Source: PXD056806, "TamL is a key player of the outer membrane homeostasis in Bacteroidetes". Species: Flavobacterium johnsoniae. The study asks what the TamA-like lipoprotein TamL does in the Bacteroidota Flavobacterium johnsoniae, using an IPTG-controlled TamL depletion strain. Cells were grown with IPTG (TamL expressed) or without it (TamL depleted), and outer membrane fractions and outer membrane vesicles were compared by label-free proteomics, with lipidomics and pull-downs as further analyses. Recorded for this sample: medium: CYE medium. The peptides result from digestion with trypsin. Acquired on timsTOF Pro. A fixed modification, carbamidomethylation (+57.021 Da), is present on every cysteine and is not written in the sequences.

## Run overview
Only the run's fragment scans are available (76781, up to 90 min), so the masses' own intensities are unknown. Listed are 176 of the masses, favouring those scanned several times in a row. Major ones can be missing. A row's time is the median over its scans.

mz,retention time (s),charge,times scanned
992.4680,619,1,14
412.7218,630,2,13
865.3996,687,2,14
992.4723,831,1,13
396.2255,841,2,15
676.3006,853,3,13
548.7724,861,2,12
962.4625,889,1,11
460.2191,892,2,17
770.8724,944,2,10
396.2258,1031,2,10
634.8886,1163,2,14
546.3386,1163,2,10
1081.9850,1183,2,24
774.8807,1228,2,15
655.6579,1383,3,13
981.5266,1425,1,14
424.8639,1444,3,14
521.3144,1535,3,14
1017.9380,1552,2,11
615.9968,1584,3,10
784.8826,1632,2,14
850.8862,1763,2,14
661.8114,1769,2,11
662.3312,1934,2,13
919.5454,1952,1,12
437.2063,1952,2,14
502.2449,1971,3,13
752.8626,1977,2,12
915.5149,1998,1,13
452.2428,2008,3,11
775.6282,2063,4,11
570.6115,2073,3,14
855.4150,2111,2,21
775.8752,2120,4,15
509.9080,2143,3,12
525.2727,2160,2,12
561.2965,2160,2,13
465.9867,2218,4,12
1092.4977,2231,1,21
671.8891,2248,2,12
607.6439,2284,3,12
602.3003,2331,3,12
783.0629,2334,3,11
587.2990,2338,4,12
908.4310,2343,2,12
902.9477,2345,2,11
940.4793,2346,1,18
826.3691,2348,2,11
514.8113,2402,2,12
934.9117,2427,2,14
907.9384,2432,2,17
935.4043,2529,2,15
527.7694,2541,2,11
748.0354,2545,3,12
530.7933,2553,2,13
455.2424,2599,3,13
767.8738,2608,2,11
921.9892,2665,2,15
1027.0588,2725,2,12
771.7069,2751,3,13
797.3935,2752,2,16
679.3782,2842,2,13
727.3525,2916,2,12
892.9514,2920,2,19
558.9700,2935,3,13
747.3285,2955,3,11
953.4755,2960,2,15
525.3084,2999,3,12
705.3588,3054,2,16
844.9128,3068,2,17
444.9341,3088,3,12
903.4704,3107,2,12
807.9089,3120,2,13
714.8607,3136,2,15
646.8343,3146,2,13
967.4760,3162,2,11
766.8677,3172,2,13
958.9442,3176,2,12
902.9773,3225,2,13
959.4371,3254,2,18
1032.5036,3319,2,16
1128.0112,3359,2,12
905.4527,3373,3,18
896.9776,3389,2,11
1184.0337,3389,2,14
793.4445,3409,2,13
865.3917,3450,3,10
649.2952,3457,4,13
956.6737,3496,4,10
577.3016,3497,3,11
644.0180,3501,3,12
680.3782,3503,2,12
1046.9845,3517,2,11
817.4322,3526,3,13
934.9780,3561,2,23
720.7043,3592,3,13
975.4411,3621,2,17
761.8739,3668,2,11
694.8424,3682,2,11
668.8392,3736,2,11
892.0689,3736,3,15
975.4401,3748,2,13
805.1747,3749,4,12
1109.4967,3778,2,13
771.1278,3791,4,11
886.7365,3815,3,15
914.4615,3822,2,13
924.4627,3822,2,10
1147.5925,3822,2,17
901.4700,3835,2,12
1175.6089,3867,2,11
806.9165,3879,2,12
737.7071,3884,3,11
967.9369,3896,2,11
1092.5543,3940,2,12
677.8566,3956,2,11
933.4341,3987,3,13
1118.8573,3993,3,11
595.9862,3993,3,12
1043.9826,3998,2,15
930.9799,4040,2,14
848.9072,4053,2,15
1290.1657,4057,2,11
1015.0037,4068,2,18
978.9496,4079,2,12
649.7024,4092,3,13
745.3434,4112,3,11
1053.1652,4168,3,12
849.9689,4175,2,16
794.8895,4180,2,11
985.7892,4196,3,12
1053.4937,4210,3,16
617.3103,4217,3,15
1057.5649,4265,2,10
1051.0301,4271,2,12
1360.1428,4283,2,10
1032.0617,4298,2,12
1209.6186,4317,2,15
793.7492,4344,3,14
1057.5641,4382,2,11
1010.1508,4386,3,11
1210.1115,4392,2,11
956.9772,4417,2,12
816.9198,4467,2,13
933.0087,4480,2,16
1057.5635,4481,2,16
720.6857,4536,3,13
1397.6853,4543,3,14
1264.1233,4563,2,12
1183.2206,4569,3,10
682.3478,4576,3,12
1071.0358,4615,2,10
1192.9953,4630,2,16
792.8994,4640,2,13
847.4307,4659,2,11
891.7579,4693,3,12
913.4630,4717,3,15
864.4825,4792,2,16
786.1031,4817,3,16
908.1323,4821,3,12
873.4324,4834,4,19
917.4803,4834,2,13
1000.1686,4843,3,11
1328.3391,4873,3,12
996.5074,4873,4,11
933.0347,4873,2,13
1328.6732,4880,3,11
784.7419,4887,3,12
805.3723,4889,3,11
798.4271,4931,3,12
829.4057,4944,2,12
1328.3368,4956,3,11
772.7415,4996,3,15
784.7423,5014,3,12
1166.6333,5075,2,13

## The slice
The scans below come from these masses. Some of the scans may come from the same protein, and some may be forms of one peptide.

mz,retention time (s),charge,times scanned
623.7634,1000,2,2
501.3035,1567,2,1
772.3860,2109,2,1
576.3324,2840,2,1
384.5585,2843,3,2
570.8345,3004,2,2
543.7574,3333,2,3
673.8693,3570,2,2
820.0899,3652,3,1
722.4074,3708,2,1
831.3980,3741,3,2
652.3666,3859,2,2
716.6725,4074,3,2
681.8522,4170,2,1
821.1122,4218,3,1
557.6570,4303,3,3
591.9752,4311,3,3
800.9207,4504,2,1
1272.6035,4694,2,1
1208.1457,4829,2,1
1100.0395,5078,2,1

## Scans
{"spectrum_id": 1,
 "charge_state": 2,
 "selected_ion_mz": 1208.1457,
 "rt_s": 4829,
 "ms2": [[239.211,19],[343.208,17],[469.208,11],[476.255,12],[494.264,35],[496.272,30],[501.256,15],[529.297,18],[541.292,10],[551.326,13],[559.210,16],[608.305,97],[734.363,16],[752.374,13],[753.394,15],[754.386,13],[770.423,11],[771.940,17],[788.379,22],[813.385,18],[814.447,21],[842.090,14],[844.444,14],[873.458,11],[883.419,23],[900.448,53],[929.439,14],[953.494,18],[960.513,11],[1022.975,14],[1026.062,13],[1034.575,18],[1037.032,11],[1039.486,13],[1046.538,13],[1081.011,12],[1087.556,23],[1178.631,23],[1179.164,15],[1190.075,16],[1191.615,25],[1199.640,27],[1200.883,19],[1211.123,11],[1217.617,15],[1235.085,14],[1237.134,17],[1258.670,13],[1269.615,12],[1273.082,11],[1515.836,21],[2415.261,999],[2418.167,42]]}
Peptide candidates:
- QLADLLDMPQSQLQLLNPSYK | moderate
- QLADLLDMPQSQIQLLNPSYK | very weak
Mass alone cannot separate the I and L versions.
Protein: Membrane-bound lytic murein transglycosylase D (SAMN05444388_108155, A0A1M5RI78)
Fragment annotation (best match):
y4-H2O 476.26
y4 494.26
b5 541.29
y5 608.31
b7-NH3 752.37
b8-NH3 883.42
b8 900.45
y19^2 1087.56
prec-NH3^2 1199.64
y13 1515.84
prec 2415.26

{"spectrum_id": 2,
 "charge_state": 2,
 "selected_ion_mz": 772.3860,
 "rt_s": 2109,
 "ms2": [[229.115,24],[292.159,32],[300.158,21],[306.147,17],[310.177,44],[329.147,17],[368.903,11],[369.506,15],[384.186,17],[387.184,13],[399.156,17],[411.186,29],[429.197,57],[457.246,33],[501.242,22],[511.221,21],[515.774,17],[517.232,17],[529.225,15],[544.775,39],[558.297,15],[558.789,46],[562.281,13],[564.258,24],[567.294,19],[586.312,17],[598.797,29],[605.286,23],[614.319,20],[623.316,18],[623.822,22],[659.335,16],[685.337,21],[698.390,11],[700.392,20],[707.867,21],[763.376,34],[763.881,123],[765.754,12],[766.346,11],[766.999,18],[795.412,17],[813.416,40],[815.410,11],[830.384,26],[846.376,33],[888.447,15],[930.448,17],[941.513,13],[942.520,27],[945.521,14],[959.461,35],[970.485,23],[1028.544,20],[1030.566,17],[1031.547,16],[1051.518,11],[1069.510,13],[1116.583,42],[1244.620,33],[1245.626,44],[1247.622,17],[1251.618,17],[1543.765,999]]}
Peptide candidates:
- EAVESSKDIQFYK | very strong
Protein: Membrane-bound lytic murein transglycosylase D (SAMN05444388_108155, A0A1M5RI78)
Fragment annotation:
b3 300.16
y2 310.18
b4-H2O 411.19
b4 429.20
y3 457.25
y9^2 558.30
y4-H2O 567.29
y5 698.39
y12^2 707.87
prec-H2O^2 763.38
prec-NH3^2 763.88
y6-H2O 795.41
y6 813.42
y7 941.51
y8 1028.54
b10-H2O 1069.51
y10 1244.62
y10 isotope 1245.63
prec 1543.77

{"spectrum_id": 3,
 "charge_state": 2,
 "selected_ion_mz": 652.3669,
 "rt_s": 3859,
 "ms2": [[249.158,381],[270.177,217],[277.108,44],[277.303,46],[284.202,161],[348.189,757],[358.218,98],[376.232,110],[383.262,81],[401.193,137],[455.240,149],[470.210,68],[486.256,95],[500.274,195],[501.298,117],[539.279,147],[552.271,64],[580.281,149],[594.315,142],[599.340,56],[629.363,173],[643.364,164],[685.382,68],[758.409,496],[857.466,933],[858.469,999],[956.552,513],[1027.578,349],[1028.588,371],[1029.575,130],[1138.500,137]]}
Peptide candidates:
- YLAVVESALNPK | strong
Protein: Membrane-bound lytic murein transglycosylase D (SAMN05444388_108155, A0A1M5RI78)
Fragment annotation:
a2 249.16
b3 348.19
y6 629.36
prec-H2O^2 643.36
y7 758.41
y8 857.47
y8 isotope 858.47
y9 956.55
y10 1027.58
y10 isotope 1028.59

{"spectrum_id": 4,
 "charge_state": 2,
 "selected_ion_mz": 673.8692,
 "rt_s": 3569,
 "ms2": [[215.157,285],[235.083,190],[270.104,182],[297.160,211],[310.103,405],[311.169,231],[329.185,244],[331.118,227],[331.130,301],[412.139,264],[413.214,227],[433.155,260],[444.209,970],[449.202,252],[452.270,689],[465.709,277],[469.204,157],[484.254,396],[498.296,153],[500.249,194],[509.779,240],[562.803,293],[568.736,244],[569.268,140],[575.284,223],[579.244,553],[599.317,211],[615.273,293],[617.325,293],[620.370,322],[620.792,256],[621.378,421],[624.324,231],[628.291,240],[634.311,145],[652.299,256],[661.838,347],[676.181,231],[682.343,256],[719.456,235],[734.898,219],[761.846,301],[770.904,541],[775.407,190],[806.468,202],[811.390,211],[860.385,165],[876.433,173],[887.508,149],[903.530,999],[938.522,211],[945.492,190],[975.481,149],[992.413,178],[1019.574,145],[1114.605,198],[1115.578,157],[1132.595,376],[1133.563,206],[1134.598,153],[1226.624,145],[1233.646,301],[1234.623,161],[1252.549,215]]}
Peptide candidates:
- ITNDPSVFVLNK | very strong
Protein: Uncharacterized protein (Fjoh_1486, A5FJV6)
Fragment annotation:
b3-H2O 311.17
b3 329.19
b4 444.21
y8^2 452.27
y9^2 509.78
y11^2 617.33
y5 620.37
b6 628.29
y6 719.46
y7 806.47
y8 903.53
y10-H2O 1114.61
y10-NH3 1115.58
y10 1132.60
y11 1233.65

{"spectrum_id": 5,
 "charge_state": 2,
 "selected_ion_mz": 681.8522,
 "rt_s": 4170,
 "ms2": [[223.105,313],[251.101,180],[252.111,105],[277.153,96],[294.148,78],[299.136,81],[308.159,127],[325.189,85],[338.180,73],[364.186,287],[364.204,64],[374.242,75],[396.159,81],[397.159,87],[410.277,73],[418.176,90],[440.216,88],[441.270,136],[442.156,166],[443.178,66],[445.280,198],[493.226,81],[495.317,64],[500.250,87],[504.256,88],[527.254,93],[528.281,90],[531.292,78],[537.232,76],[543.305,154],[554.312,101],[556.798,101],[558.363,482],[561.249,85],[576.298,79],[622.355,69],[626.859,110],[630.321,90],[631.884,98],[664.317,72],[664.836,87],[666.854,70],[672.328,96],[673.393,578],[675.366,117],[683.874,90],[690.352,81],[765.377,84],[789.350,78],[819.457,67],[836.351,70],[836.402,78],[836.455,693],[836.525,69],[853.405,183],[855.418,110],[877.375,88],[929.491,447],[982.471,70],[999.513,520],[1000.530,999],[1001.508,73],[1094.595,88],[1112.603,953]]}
Peptide candidates:
- SYLYYDIANIK | very strong
Protein: Lipoprotein (SAMN05444388_102363, A0A1M5J2U7)
Fragment annotation:
a2 223.11
b2 251.10
b3 364.19
y3 374.24
y4 445.28
b4 527.25
y9^2 556.80
y5 558.36
y6 673.39
y7 836.46
y8 999.51
y9-H2O 1094.60
y9 1112.60

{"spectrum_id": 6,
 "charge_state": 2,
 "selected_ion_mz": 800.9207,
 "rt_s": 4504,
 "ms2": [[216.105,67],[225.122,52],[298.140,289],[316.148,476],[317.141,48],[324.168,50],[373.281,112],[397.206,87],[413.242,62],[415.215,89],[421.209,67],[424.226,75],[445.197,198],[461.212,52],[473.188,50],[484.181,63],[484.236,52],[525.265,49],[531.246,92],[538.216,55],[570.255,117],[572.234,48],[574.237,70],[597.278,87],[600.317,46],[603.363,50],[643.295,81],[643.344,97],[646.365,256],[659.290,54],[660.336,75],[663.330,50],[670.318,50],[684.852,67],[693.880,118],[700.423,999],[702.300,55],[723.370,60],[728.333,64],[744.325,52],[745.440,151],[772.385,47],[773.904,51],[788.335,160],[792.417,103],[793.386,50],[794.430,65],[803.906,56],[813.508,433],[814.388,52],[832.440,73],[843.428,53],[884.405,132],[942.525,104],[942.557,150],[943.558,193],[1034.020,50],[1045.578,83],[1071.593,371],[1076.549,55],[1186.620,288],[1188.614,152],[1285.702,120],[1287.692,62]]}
Peptide candidates:
- DVTVDEELPTELLK | very strong
Protein: Membrane-bound lytic murein transglycosylase D (SAMN05444388_108155, A0A1M5RI78)
Fragment annotation:
b3-H2O 298.14
b3 316.15
y3 373.28
b4-H2O 397.21
b4 415.22
int(VDEE) 473.19
y5 603.36
y11^2 643.34
b6 659.29
y12^2 693.88
y6 700.42
b7 788.34
prec-NH3^2 792.42
y7 813.51
y8 942.56
y9 1071.59
y10 1186.62
y11 1285.70

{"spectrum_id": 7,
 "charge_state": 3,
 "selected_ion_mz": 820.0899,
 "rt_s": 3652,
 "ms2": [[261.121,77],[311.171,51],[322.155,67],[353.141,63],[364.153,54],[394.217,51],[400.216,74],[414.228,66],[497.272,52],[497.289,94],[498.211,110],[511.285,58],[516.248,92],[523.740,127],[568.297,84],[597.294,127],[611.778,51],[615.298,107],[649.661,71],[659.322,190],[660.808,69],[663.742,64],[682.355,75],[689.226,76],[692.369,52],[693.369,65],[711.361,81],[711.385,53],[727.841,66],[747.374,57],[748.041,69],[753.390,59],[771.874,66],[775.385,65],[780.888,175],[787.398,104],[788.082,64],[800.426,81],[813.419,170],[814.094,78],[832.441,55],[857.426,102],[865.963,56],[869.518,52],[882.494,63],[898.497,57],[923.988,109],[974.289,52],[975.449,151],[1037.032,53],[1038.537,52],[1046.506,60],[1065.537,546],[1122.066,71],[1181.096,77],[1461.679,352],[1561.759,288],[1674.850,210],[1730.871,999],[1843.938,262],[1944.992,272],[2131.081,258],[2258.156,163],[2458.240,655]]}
Peptide candidates:
- VTQGQTIGLVGSTGLASGPHVCYR | very strong
Protein: Peptidase subfamily M23B-like protein (Fjoh_0732, A5FM09)
Fragment annotation:
b3-H2O 311.17
int(GQTI) 400.22
y3 498.21
y9^2 523.74
b6-H2O 597.29
b6 615.30
y12^2 659.32
b7-NH3 711.36
y15-H2O^2 771.87
y15^2 780.89
prec-H2O^3 814.09
y17-NH3^2 857.43
b9 898.50
y8 975.45
y20^2 1037.03
y21^2 1065.54
y14 1461.68
y17 1730.87
y18 1843.94
y19 1944.99
y22 2258.16
prec 2458.24

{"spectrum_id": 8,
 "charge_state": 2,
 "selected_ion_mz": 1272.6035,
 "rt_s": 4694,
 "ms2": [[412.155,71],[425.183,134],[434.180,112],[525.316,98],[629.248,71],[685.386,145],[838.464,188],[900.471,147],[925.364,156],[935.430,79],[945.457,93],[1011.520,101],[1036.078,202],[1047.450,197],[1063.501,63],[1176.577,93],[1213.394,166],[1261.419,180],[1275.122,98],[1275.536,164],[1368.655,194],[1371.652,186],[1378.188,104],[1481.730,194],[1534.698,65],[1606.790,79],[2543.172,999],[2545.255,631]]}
Peptide candidates:
- NYFYYLAQIEDNDGSNITYLK | strong
Protein: Uncharacterized protein (Fjoh_1486, A5FJV6)
Fragment annotation:
b3 425.18
y7 838.46
b7 935.43
b8 1063.50
b9 1176.58
y12 1368.66
y13 1481.73
b12 1534.70

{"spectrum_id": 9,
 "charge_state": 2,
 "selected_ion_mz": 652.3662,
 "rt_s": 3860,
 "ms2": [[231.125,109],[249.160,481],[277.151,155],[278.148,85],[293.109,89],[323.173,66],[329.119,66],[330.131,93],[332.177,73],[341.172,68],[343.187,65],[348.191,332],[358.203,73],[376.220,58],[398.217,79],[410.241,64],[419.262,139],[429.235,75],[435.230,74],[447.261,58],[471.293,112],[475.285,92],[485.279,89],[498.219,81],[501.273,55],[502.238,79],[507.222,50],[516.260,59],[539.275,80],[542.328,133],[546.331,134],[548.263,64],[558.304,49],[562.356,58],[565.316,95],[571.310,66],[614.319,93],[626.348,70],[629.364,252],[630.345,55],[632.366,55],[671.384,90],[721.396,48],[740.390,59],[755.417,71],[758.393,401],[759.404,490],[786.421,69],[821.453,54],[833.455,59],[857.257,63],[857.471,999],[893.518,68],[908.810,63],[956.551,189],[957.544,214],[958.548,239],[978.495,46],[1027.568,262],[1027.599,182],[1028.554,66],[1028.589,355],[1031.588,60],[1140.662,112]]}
Same precursor as scan 3 and at about the same time. The peaks in common include scan 3's b3, y6, y7, y8, y9 and y10.
Peptide candidates:
- YLAVVESALNPK | very strong
Protein: Membrane-bound lytic murein transglycosylase D (SAMN05444388_108155, A0A1M5RI78)
Fragment annotation:
a2 249.16
b2 277.15
b3 348.19
y3 358.20
a4 419.26
y8^2 429.24
b4 447.26
y4 471.29
y5 542.33
b5 546.33
y6 629.36
y7-H2O 740.39
y7 758.39
b8 833.46
y8 857.47
y9 956.55
y10 1027.57
y11 1140.66

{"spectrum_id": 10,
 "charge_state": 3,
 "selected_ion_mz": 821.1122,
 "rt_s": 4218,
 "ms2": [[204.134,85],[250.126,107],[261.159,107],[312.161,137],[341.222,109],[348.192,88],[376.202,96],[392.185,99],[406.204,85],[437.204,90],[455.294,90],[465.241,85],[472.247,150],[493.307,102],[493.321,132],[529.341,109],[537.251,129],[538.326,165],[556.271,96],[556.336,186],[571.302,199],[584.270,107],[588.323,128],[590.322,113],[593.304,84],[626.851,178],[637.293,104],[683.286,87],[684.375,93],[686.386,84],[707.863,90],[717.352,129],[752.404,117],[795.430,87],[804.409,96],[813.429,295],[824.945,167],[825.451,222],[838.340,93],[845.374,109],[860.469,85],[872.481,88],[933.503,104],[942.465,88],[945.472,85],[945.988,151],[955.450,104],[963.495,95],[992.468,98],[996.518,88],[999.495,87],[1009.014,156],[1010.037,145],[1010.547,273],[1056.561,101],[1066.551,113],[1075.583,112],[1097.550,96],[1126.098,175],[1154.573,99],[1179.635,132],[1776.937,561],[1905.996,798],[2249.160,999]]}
Peptide candidates:
- IVTEIQEPVTTAIASNSVDAFKK | strong
Protein: Membrane-bound lytic murein transglycosylase D (SAMN05444388_108155, A0A1M5RI78)
Fragment annotation:
y4 493.31
b5-H2O 538.33
b5 556.34
y11^2 590.32
b7-H2O 795.43
b7 813.43
y16^2 824.95
y16^2 isotope 825.45
y19^2 1010.04
y19^2 isotope 1010.55
y10 1066.55
y11 1179.64
y18 1906.00
y21 2249.16

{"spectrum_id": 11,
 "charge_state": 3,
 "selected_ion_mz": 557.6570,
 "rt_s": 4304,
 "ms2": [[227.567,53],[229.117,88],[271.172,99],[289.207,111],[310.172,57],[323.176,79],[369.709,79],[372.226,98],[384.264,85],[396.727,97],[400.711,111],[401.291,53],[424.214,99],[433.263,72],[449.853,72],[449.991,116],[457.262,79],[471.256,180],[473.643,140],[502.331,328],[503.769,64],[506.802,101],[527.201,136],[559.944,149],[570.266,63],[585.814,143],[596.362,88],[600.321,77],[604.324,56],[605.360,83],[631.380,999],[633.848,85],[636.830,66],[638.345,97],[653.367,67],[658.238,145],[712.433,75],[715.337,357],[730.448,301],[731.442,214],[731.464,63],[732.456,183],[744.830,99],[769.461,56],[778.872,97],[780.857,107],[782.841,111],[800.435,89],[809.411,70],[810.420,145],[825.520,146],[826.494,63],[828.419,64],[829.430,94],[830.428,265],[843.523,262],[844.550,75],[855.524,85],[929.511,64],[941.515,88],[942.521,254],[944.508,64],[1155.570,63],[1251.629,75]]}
Peptide candidates:
- DKKPDMILVETIIR | very strong
Protein: Uncharacterized protein (Fjoh_1486, A5FJV6)
Fragment annotation:
int(VE) 229.12
y2-NH3 271.17
b3 372.23
y3-NH3 384.26
y3 401.29
int(ETII) 457.26
b8^2 471.26
y4 502.33
y5 631.38
y6-H2O 712.43
b6 715.34
y6 730.45
y13-H2O^2 769.46
a7 800.44
b7-H2O 810.42
y7-H2O 825.52
y7-NH3 826.49
b7 828.42
y7 843.52
b8 941.52

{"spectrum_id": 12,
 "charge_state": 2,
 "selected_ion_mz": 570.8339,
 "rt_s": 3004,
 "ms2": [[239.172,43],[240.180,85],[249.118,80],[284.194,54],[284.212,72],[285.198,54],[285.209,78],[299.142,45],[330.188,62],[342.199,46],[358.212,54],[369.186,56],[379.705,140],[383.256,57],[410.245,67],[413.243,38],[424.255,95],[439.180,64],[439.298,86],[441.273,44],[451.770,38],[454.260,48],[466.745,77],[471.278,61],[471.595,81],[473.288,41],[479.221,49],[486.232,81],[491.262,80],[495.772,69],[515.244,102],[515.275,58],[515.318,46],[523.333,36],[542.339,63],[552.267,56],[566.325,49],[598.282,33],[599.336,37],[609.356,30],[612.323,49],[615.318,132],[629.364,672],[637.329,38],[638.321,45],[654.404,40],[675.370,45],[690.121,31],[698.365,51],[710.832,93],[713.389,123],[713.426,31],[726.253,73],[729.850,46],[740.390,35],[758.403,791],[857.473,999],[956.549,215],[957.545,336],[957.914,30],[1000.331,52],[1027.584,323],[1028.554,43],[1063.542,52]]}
Against scan 9, this peptide measures about 163.06 Da lighter. Shared peaks include that scan's y3, y5, y6, y7, y8, y9 and y10. Moved by the same mass: that scan's b4 to 284.19 (b3 here).
Peptide candidates:
- LAVVESALNPK | very strong
Protein: Membrane-bound lytic murein transglycosylase D (SAMN05444388_108155, A0A1M5RI78)
Fragment annotation:
b3 284.19
y3 358.21
y7^2 379.71
y4-NH3 454.26
y5 542.34
b6 599.34
y6 629.36
y7-H2O 740.39
y7 758.40
y8 857.47
y9 956.55
y10 1027.58

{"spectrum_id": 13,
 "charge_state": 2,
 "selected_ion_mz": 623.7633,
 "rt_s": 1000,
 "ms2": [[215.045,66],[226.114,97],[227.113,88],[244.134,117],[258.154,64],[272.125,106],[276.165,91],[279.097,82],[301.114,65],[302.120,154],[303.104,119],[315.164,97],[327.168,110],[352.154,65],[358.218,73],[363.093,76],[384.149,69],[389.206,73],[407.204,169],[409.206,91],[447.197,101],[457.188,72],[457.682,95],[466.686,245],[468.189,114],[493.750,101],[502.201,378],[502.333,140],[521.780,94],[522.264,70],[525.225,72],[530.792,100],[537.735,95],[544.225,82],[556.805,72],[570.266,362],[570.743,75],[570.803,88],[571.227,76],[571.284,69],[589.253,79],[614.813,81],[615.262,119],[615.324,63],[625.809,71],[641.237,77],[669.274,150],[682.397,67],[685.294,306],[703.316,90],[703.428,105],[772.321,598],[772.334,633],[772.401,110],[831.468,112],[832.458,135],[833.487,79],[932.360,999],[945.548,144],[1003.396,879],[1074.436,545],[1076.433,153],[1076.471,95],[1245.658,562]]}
Peptide candidates:
- ATAACSDYMTR | very strong
Protein: Membrane-bound lytic murein transglycosylase D (SAMN05444388_108155, A0A1M5RI78)
Fragment annotation:
b3-H2O 226.11
b3 244.13
y2-H2O 258.15
y2 276.17
int(DY) 279.10
b4 315.16
y3 407.20
b5-H2O 457.19
y7-H2O^2 457.68
y7^2 466.69
y8^2 502.20
b6-H2O 544.23
y4 570.27
prec-NH3^2 615.26
y5 685.29
y6 772.33
y7 932.36
y8 1003.40
y9 1074.44

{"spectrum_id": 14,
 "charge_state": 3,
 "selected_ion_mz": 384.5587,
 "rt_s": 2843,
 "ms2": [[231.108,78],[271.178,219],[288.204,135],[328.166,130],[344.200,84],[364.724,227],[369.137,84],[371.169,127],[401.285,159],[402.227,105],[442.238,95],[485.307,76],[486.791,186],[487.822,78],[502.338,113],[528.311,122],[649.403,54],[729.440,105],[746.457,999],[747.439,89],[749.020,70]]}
Peptide candidates:
- YNKPFTLLR | very strong
Protein: Peptidase subfamily M23B-like protein (Fjoh_0732, A5FM09)
Fragment annotation:
y2-NH3 271.18
y2 288.20
y6-H2O^2 364.72
y3 401.29
y4-NH3 485.31
y4 502.34
y5 649.40
y6-NH3 729.44
y6 746.46

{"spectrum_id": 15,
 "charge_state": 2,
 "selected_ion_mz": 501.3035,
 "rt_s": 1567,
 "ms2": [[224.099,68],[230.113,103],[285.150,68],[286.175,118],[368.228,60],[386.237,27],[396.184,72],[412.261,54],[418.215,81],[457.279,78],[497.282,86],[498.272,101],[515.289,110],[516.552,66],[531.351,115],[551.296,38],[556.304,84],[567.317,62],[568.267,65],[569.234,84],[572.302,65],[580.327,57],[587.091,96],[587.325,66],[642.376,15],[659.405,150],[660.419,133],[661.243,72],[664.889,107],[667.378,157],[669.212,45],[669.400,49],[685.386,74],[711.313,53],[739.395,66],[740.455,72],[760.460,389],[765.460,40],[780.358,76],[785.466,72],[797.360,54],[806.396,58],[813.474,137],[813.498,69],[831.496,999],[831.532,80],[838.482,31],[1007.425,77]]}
Peptide candidates:
- AVATQTLAVK | very strong
Protein: Uncharacterized protein (Fjoh_1486, A5FJV6)
Fragment annotation:
int(TQ) 230.11
int(TLA) 286.18
y9-NH3^2 457.28
y5 531.35
b6 572.30
y6-NH3 642.38
y6 659.41
b7-H2O 667.38
b7 685.39
b8-NH3 739.40
y7 760.46
y8-H2O 813.47
y8 831.50

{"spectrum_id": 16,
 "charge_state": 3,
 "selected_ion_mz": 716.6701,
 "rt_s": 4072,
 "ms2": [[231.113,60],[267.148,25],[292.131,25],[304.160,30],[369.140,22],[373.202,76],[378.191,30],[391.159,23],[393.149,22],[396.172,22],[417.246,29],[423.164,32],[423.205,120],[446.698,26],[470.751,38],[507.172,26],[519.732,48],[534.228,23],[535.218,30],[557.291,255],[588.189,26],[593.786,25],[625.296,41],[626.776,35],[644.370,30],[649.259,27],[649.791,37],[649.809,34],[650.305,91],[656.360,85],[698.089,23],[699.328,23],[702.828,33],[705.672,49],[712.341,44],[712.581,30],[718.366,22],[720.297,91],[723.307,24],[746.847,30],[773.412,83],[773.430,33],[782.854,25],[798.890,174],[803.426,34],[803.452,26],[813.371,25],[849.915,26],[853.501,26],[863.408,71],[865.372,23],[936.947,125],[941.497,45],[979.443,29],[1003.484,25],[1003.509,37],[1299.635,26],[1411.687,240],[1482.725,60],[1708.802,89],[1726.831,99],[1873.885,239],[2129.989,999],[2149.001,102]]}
Peptide candidates:
- QFFENALNDEHFVPSPEK | very strong
Protein: Chaperone protein DnaJ (dnaJ, A5F9S3)
Fragment annotation:
y3 373.20
int(FEN) 391.16
b3 423.21
y8^2 470.75
b4-H2O 534.23
b4-NH3 535.22
y5 557.29
b5-NH3 649.26
y11^2 649.81
y6 656.36
b6-NH3 720.30
y14^2 798.89
y7 803.43
y15^2 863.41
b16^2 936.95
y12 1411.69
y13 1482.73
y15-NH3 1708.80

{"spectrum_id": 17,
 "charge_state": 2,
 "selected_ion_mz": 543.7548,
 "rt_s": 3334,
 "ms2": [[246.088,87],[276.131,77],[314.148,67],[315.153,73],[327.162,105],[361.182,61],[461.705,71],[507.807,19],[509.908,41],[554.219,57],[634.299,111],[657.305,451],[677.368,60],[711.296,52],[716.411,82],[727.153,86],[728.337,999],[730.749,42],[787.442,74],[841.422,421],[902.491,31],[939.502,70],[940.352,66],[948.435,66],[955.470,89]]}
Peptide candidates:
- MNIAGFYDR | very strong
Protein: Uncharacterized protein (Fjoh_1486, A5FJV6)
Fragment annotation:
b2 246.09
b6 634.30
y5 657.31
y6-NH3 711.30
y6 728.34
y7 841.42
y8 955.47

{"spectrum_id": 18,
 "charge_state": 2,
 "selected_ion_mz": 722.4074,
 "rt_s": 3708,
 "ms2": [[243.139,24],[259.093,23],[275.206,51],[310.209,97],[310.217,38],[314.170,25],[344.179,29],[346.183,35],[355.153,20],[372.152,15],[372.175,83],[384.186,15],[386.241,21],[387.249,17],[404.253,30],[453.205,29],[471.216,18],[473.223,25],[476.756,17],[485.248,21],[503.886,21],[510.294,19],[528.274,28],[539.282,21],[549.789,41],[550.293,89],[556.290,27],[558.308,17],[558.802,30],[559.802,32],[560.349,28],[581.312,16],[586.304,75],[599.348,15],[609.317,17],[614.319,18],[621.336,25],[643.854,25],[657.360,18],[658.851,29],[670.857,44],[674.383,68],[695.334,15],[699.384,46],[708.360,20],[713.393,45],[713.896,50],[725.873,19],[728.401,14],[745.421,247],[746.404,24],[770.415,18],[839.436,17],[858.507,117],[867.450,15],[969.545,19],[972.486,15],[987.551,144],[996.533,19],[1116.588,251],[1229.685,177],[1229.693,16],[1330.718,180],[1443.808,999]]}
Peptide candidates:
- LTLEEIANGVEKK | very strong
Protein: Chaperone protein DnaJ (dnaJ, A5F9S3)
Fragment annotation:
int(EE) 259.09
y2 275.21
b3-H2O 310.21
int(EIA) 314.17
int(TLE) 344.18
int(LEE) 372.18
y3-H2O 386.24
y3 404.25
int(TLEE) 473.22
y10-H2O^2 549.79
y10-NH3^2 550.29
y10^2 558.80
y5 560.35
b5 586.30
y6-NH3 657.36
y6 674.38
b6 699.38
prec-H2O^2 713.39
prec-NH3^2 713.90
y7-NH3 728.40
y7 745.42
b7 770.42
y8 858.51
b8-NH3 867.45
y9-H2O 969.55
y9 987.55
y10 1116.59
y11 1229.69
y12 1330.72
prec 1443.81

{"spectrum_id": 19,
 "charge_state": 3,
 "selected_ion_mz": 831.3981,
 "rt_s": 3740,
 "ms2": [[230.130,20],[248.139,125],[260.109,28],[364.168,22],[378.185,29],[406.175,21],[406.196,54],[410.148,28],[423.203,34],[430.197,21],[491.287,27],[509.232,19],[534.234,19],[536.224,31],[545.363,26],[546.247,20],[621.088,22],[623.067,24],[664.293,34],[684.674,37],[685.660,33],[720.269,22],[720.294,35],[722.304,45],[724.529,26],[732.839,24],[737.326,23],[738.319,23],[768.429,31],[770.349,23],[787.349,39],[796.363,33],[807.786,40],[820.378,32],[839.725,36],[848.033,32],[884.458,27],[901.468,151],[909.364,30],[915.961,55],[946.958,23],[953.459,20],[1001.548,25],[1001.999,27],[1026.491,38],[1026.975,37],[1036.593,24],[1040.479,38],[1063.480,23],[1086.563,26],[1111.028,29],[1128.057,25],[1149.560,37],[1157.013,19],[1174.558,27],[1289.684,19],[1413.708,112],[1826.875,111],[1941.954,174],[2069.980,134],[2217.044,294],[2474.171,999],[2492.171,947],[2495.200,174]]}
Compared with scan 16, the neutral mass is about 344.18 Da heavier. The peaks in common include that scan's b3. Shifted by that mass: that scan's y5 to 901.47 (y8 here), y13 to 1826.88 (y16 here).
Peptide candidates:
- QFFENALNDEHFVPSPEKSEK | strong
Protein: Chaperone protein DnaJ (dnaJ, A5F9S3)
Fragment annotation:
a2 248.14
b3-NH3 406.18
b3 423.20
y4 491.29
b4-H2O 534.23
b11-H2O^2 664.29
b6-NH3 720.29
b6 737.33
b12-NH3^2 738.32
b13-H2O^2 787.35
b13^2 796.36
y8 901.47
y18-H2O^2 1026.49
y18-NH3^2 1026.98
y12 1413.71
y16 1826.88
y18 2069.98
b19 2217.04
prec 2492.17

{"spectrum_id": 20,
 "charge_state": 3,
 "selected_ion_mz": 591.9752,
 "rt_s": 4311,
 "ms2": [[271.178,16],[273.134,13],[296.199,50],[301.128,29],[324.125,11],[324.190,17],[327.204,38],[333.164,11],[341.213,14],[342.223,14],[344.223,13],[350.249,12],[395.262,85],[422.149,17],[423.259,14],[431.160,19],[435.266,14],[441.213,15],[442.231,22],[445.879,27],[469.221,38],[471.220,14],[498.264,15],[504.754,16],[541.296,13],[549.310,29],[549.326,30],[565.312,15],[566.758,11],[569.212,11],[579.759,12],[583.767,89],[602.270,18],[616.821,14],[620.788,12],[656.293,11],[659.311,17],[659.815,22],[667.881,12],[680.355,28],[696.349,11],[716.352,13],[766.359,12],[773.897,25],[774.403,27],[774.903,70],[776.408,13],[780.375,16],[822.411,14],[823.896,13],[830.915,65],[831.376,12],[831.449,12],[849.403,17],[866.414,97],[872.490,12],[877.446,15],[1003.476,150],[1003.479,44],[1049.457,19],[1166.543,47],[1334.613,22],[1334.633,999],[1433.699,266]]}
Peptide candidates:
- LNIVPAYHGEMNFLR | very strong
Protein: Membrane-bound lytic murein transglycosylase D (SAMN05444388_108155, A0A1M5RI78)
Fragment annotation:
y2-NH3 271.18
int(YH-CO) 273.13
int(YH) 301.13
b3-NH3 324.19
int(NIV) 327.20
b3 341.21
b4-NH3 423.26
y3 435.27
int(PAYH) 469.22
y4 549.31
y9^2 583.77
y11-NH3^2 659.31
y11-NH3^2 isotope 659.82
y5 680.36
y13^2 773.90
y13^2 isotope 774.40
y14-NH3^2 822.41
y14^2 830.92
y7-NH3 849.40
y7 866.41
y8 1003.48
y9 1166.54
y11 1334.63
y12 1433.70

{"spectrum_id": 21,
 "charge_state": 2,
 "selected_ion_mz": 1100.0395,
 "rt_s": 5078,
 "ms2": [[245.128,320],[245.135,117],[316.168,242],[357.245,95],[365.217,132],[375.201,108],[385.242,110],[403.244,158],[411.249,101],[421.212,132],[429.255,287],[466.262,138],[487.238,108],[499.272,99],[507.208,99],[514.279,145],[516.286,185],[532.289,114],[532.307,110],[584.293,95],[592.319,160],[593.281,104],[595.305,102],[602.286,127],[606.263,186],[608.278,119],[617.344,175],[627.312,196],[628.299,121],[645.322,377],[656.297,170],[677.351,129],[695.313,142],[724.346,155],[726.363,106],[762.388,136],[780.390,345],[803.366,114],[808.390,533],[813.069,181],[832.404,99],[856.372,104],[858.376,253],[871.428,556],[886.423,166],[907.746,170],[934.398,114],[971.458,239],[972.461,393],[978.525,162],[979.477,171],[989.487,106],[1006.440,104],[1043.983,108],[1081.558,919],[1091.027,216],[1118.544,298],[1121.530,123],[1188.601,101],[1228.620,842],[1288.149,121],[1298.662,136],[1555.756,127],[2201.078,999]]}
Peptide candidates:
- LMALSEYYFPIFEETFAK | very strong
Protein: Membrane-bound lytic murein transglycosylase D (SAMN05444388_108155, A0A1M5RI78)
Fragment annotation:
int(FP) 245.13
b2 245.14
b3 316.17
y3 365.22
b4-H2O 411.25
b4 429.26
y4 466.26
int(FEET) 507.21
b5 516.29
y5 595.31
b6-H2O 627.31
b6 645.32
y6 724.35
a7 780.39
b7 808.39
y7 871.43
b8 971.46
y9 1081.56
prec-H2O^2 1091.03
b9 1118.54
y10 1228.62

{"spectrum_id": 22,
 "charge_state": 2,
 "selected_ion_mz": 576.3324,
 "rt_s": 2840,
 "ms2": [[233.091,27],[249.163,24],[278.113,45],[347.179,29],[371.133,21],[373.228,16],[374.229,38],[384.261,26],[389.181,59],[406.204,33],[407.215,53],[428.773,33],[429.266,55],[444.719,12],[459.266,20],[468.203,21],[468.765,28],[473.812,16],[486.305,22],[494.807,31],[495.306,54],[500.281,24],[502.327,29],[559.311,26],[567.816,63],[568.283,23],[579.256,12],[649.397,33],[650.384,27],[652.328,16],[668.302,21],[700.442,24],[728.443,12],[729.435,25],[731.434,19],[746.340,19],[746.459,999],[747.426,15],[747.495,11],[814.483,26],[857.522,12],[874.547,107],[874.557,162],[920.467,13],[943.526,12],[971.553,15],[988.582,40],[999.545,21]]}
Same neutral mass as scan 14, at another charge and at about the same time. Shared peaks include scan 14's y4, y5 and y6.
Peptide candidates:
- YNKPFTLLR | very strong
Protein: Peptidase subfamily M23B-like protein (Fjoh_0732, A5FM09)
Fragment annotation:
b2 278.11
y3-NH3 384.26
b3-NH3 389.18
b3 406.20
y7-H2O^2 428.77
y7-NH3^2 429.27
y8^2 494.81
y4 502.33
prec-NH3^2 567.82
y5 649.40
y6-H2O 728.44
y6-NH3 729.44
y6 746.46
y7-NH3 857.52
y7 874.55
y8-NH3 971.55
y8 988.58

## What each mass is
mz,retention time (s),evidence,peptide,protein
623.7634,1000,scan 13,ATAACSDYMTR,Membrane-bound lytic murein transglycosylase D (A0A1M5RI78)
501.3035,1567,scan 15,AVATQTLAVK,Uncharacterized protein (A5FJV6)
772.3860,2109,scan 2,EAVESSKDIQFYK,Membrane-bound lytic murein transglycosylase D (A0A1M5RI78)
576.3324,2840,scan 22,YNKPFTLLR,Peptidase subfamily M23B-like protein (A5FM09)
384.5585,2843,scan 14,YNKPFTLLR,Peptidase subfamily M23B-like protein (A5FM09)
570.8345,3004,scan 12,LAVVESALNPK,Membrane-bound lytic murein transglycosylase D (A0A1M5RI78)
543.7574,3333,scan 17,MNIAGFYDR,Uncharacterized protein (A5FJV6)
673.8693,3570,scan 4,ITNDPSVFVLNK,Uncharacterized protein (A5FJV6)
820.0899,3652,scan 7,VTQGQTIGLVGSTGLASGPHVCYR,Peptidase subfamily M23B-like protein (A5FM09)
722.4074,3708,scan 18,LTLEEIANGVEKK,dnaJ
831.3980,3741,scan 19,QFFENALNDEHFVPSPEKSEK,dnaJ
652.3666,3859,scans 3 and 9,YLAVVESALNPK,Membrane-bound lytic murein transglycosylase D (A0A1M5RI78)
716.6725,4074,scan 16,QFFENALNDEHFVPSPEK,dnaJ
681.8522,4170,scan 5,SYLYYDIANIK,Lipoprotein (A0A1M5J2U7)
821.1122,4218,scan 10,IVTEIQEPVTTAIASNSVDAFKK,Membrane-bound lytic murein transglycosylase D (A0A1M5RI78)
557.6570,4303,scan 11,DKKPDMILVETIIR,Uncharacterized protein (A5FJV6)
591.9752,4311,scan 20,LNIVPAYHGEMNFLR,Membrane-bound lytic murein transglycosylase D (A0A1M5RI78)
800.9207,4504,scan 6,DVTVDEELPTELLK,Membrane-bound lytic murein transglycosylase D (A0A1M5RI78)
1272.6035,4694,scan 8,NYFYYLAQIEDNDGSNITYLK,Uncharacterized protein (A5FJV6)
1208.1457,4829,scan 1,QLADLLDMPQSQLQLLNPSYK (I or L uncertain),Membrane-bound lytic murein transglycosylase D (A0A1M5RI78)
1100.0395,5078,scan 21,LMALSEYYFPIFEETFAK,Membrane-bound lytic murein transglycosylase D (A0A1M5RI78)

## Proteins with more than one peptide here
- Scans 1, 2, 3, 6, 9, 10, 12, 13, 20 and 21: 9 peptides of Membrane-bound lytic murein transglycosylase D (SAMN05444388_108155, A0A1M5RI78). These scans cover residues 82-95, 133-150, 159-170, 208-218, 311-346, 392-404 and 532-554 of its 610 residues.
- Scans 4, 8, 11, 15 and 17: 5 peptides of Uncharacterized protein (Fjoh_1486, A5FJV6). These scans cover residues 181-189, 363-374, 480-493, 597-617 and 719-728 of its 754 residues.
- Scans 7, 14 and 22: 2 peptides of Peptidase subfamily M23B-like protein (Fjoh_0732, A5FM09). These scans cover residues 90-98 and 337-360 of its 406 residues.
- Scans 16, 18 and 19: 3 peptides of Chaperone protein DnaJ (dnaJ, A5F9S3). These scans cover residues 126-138 and 337-357 of its 368 residues.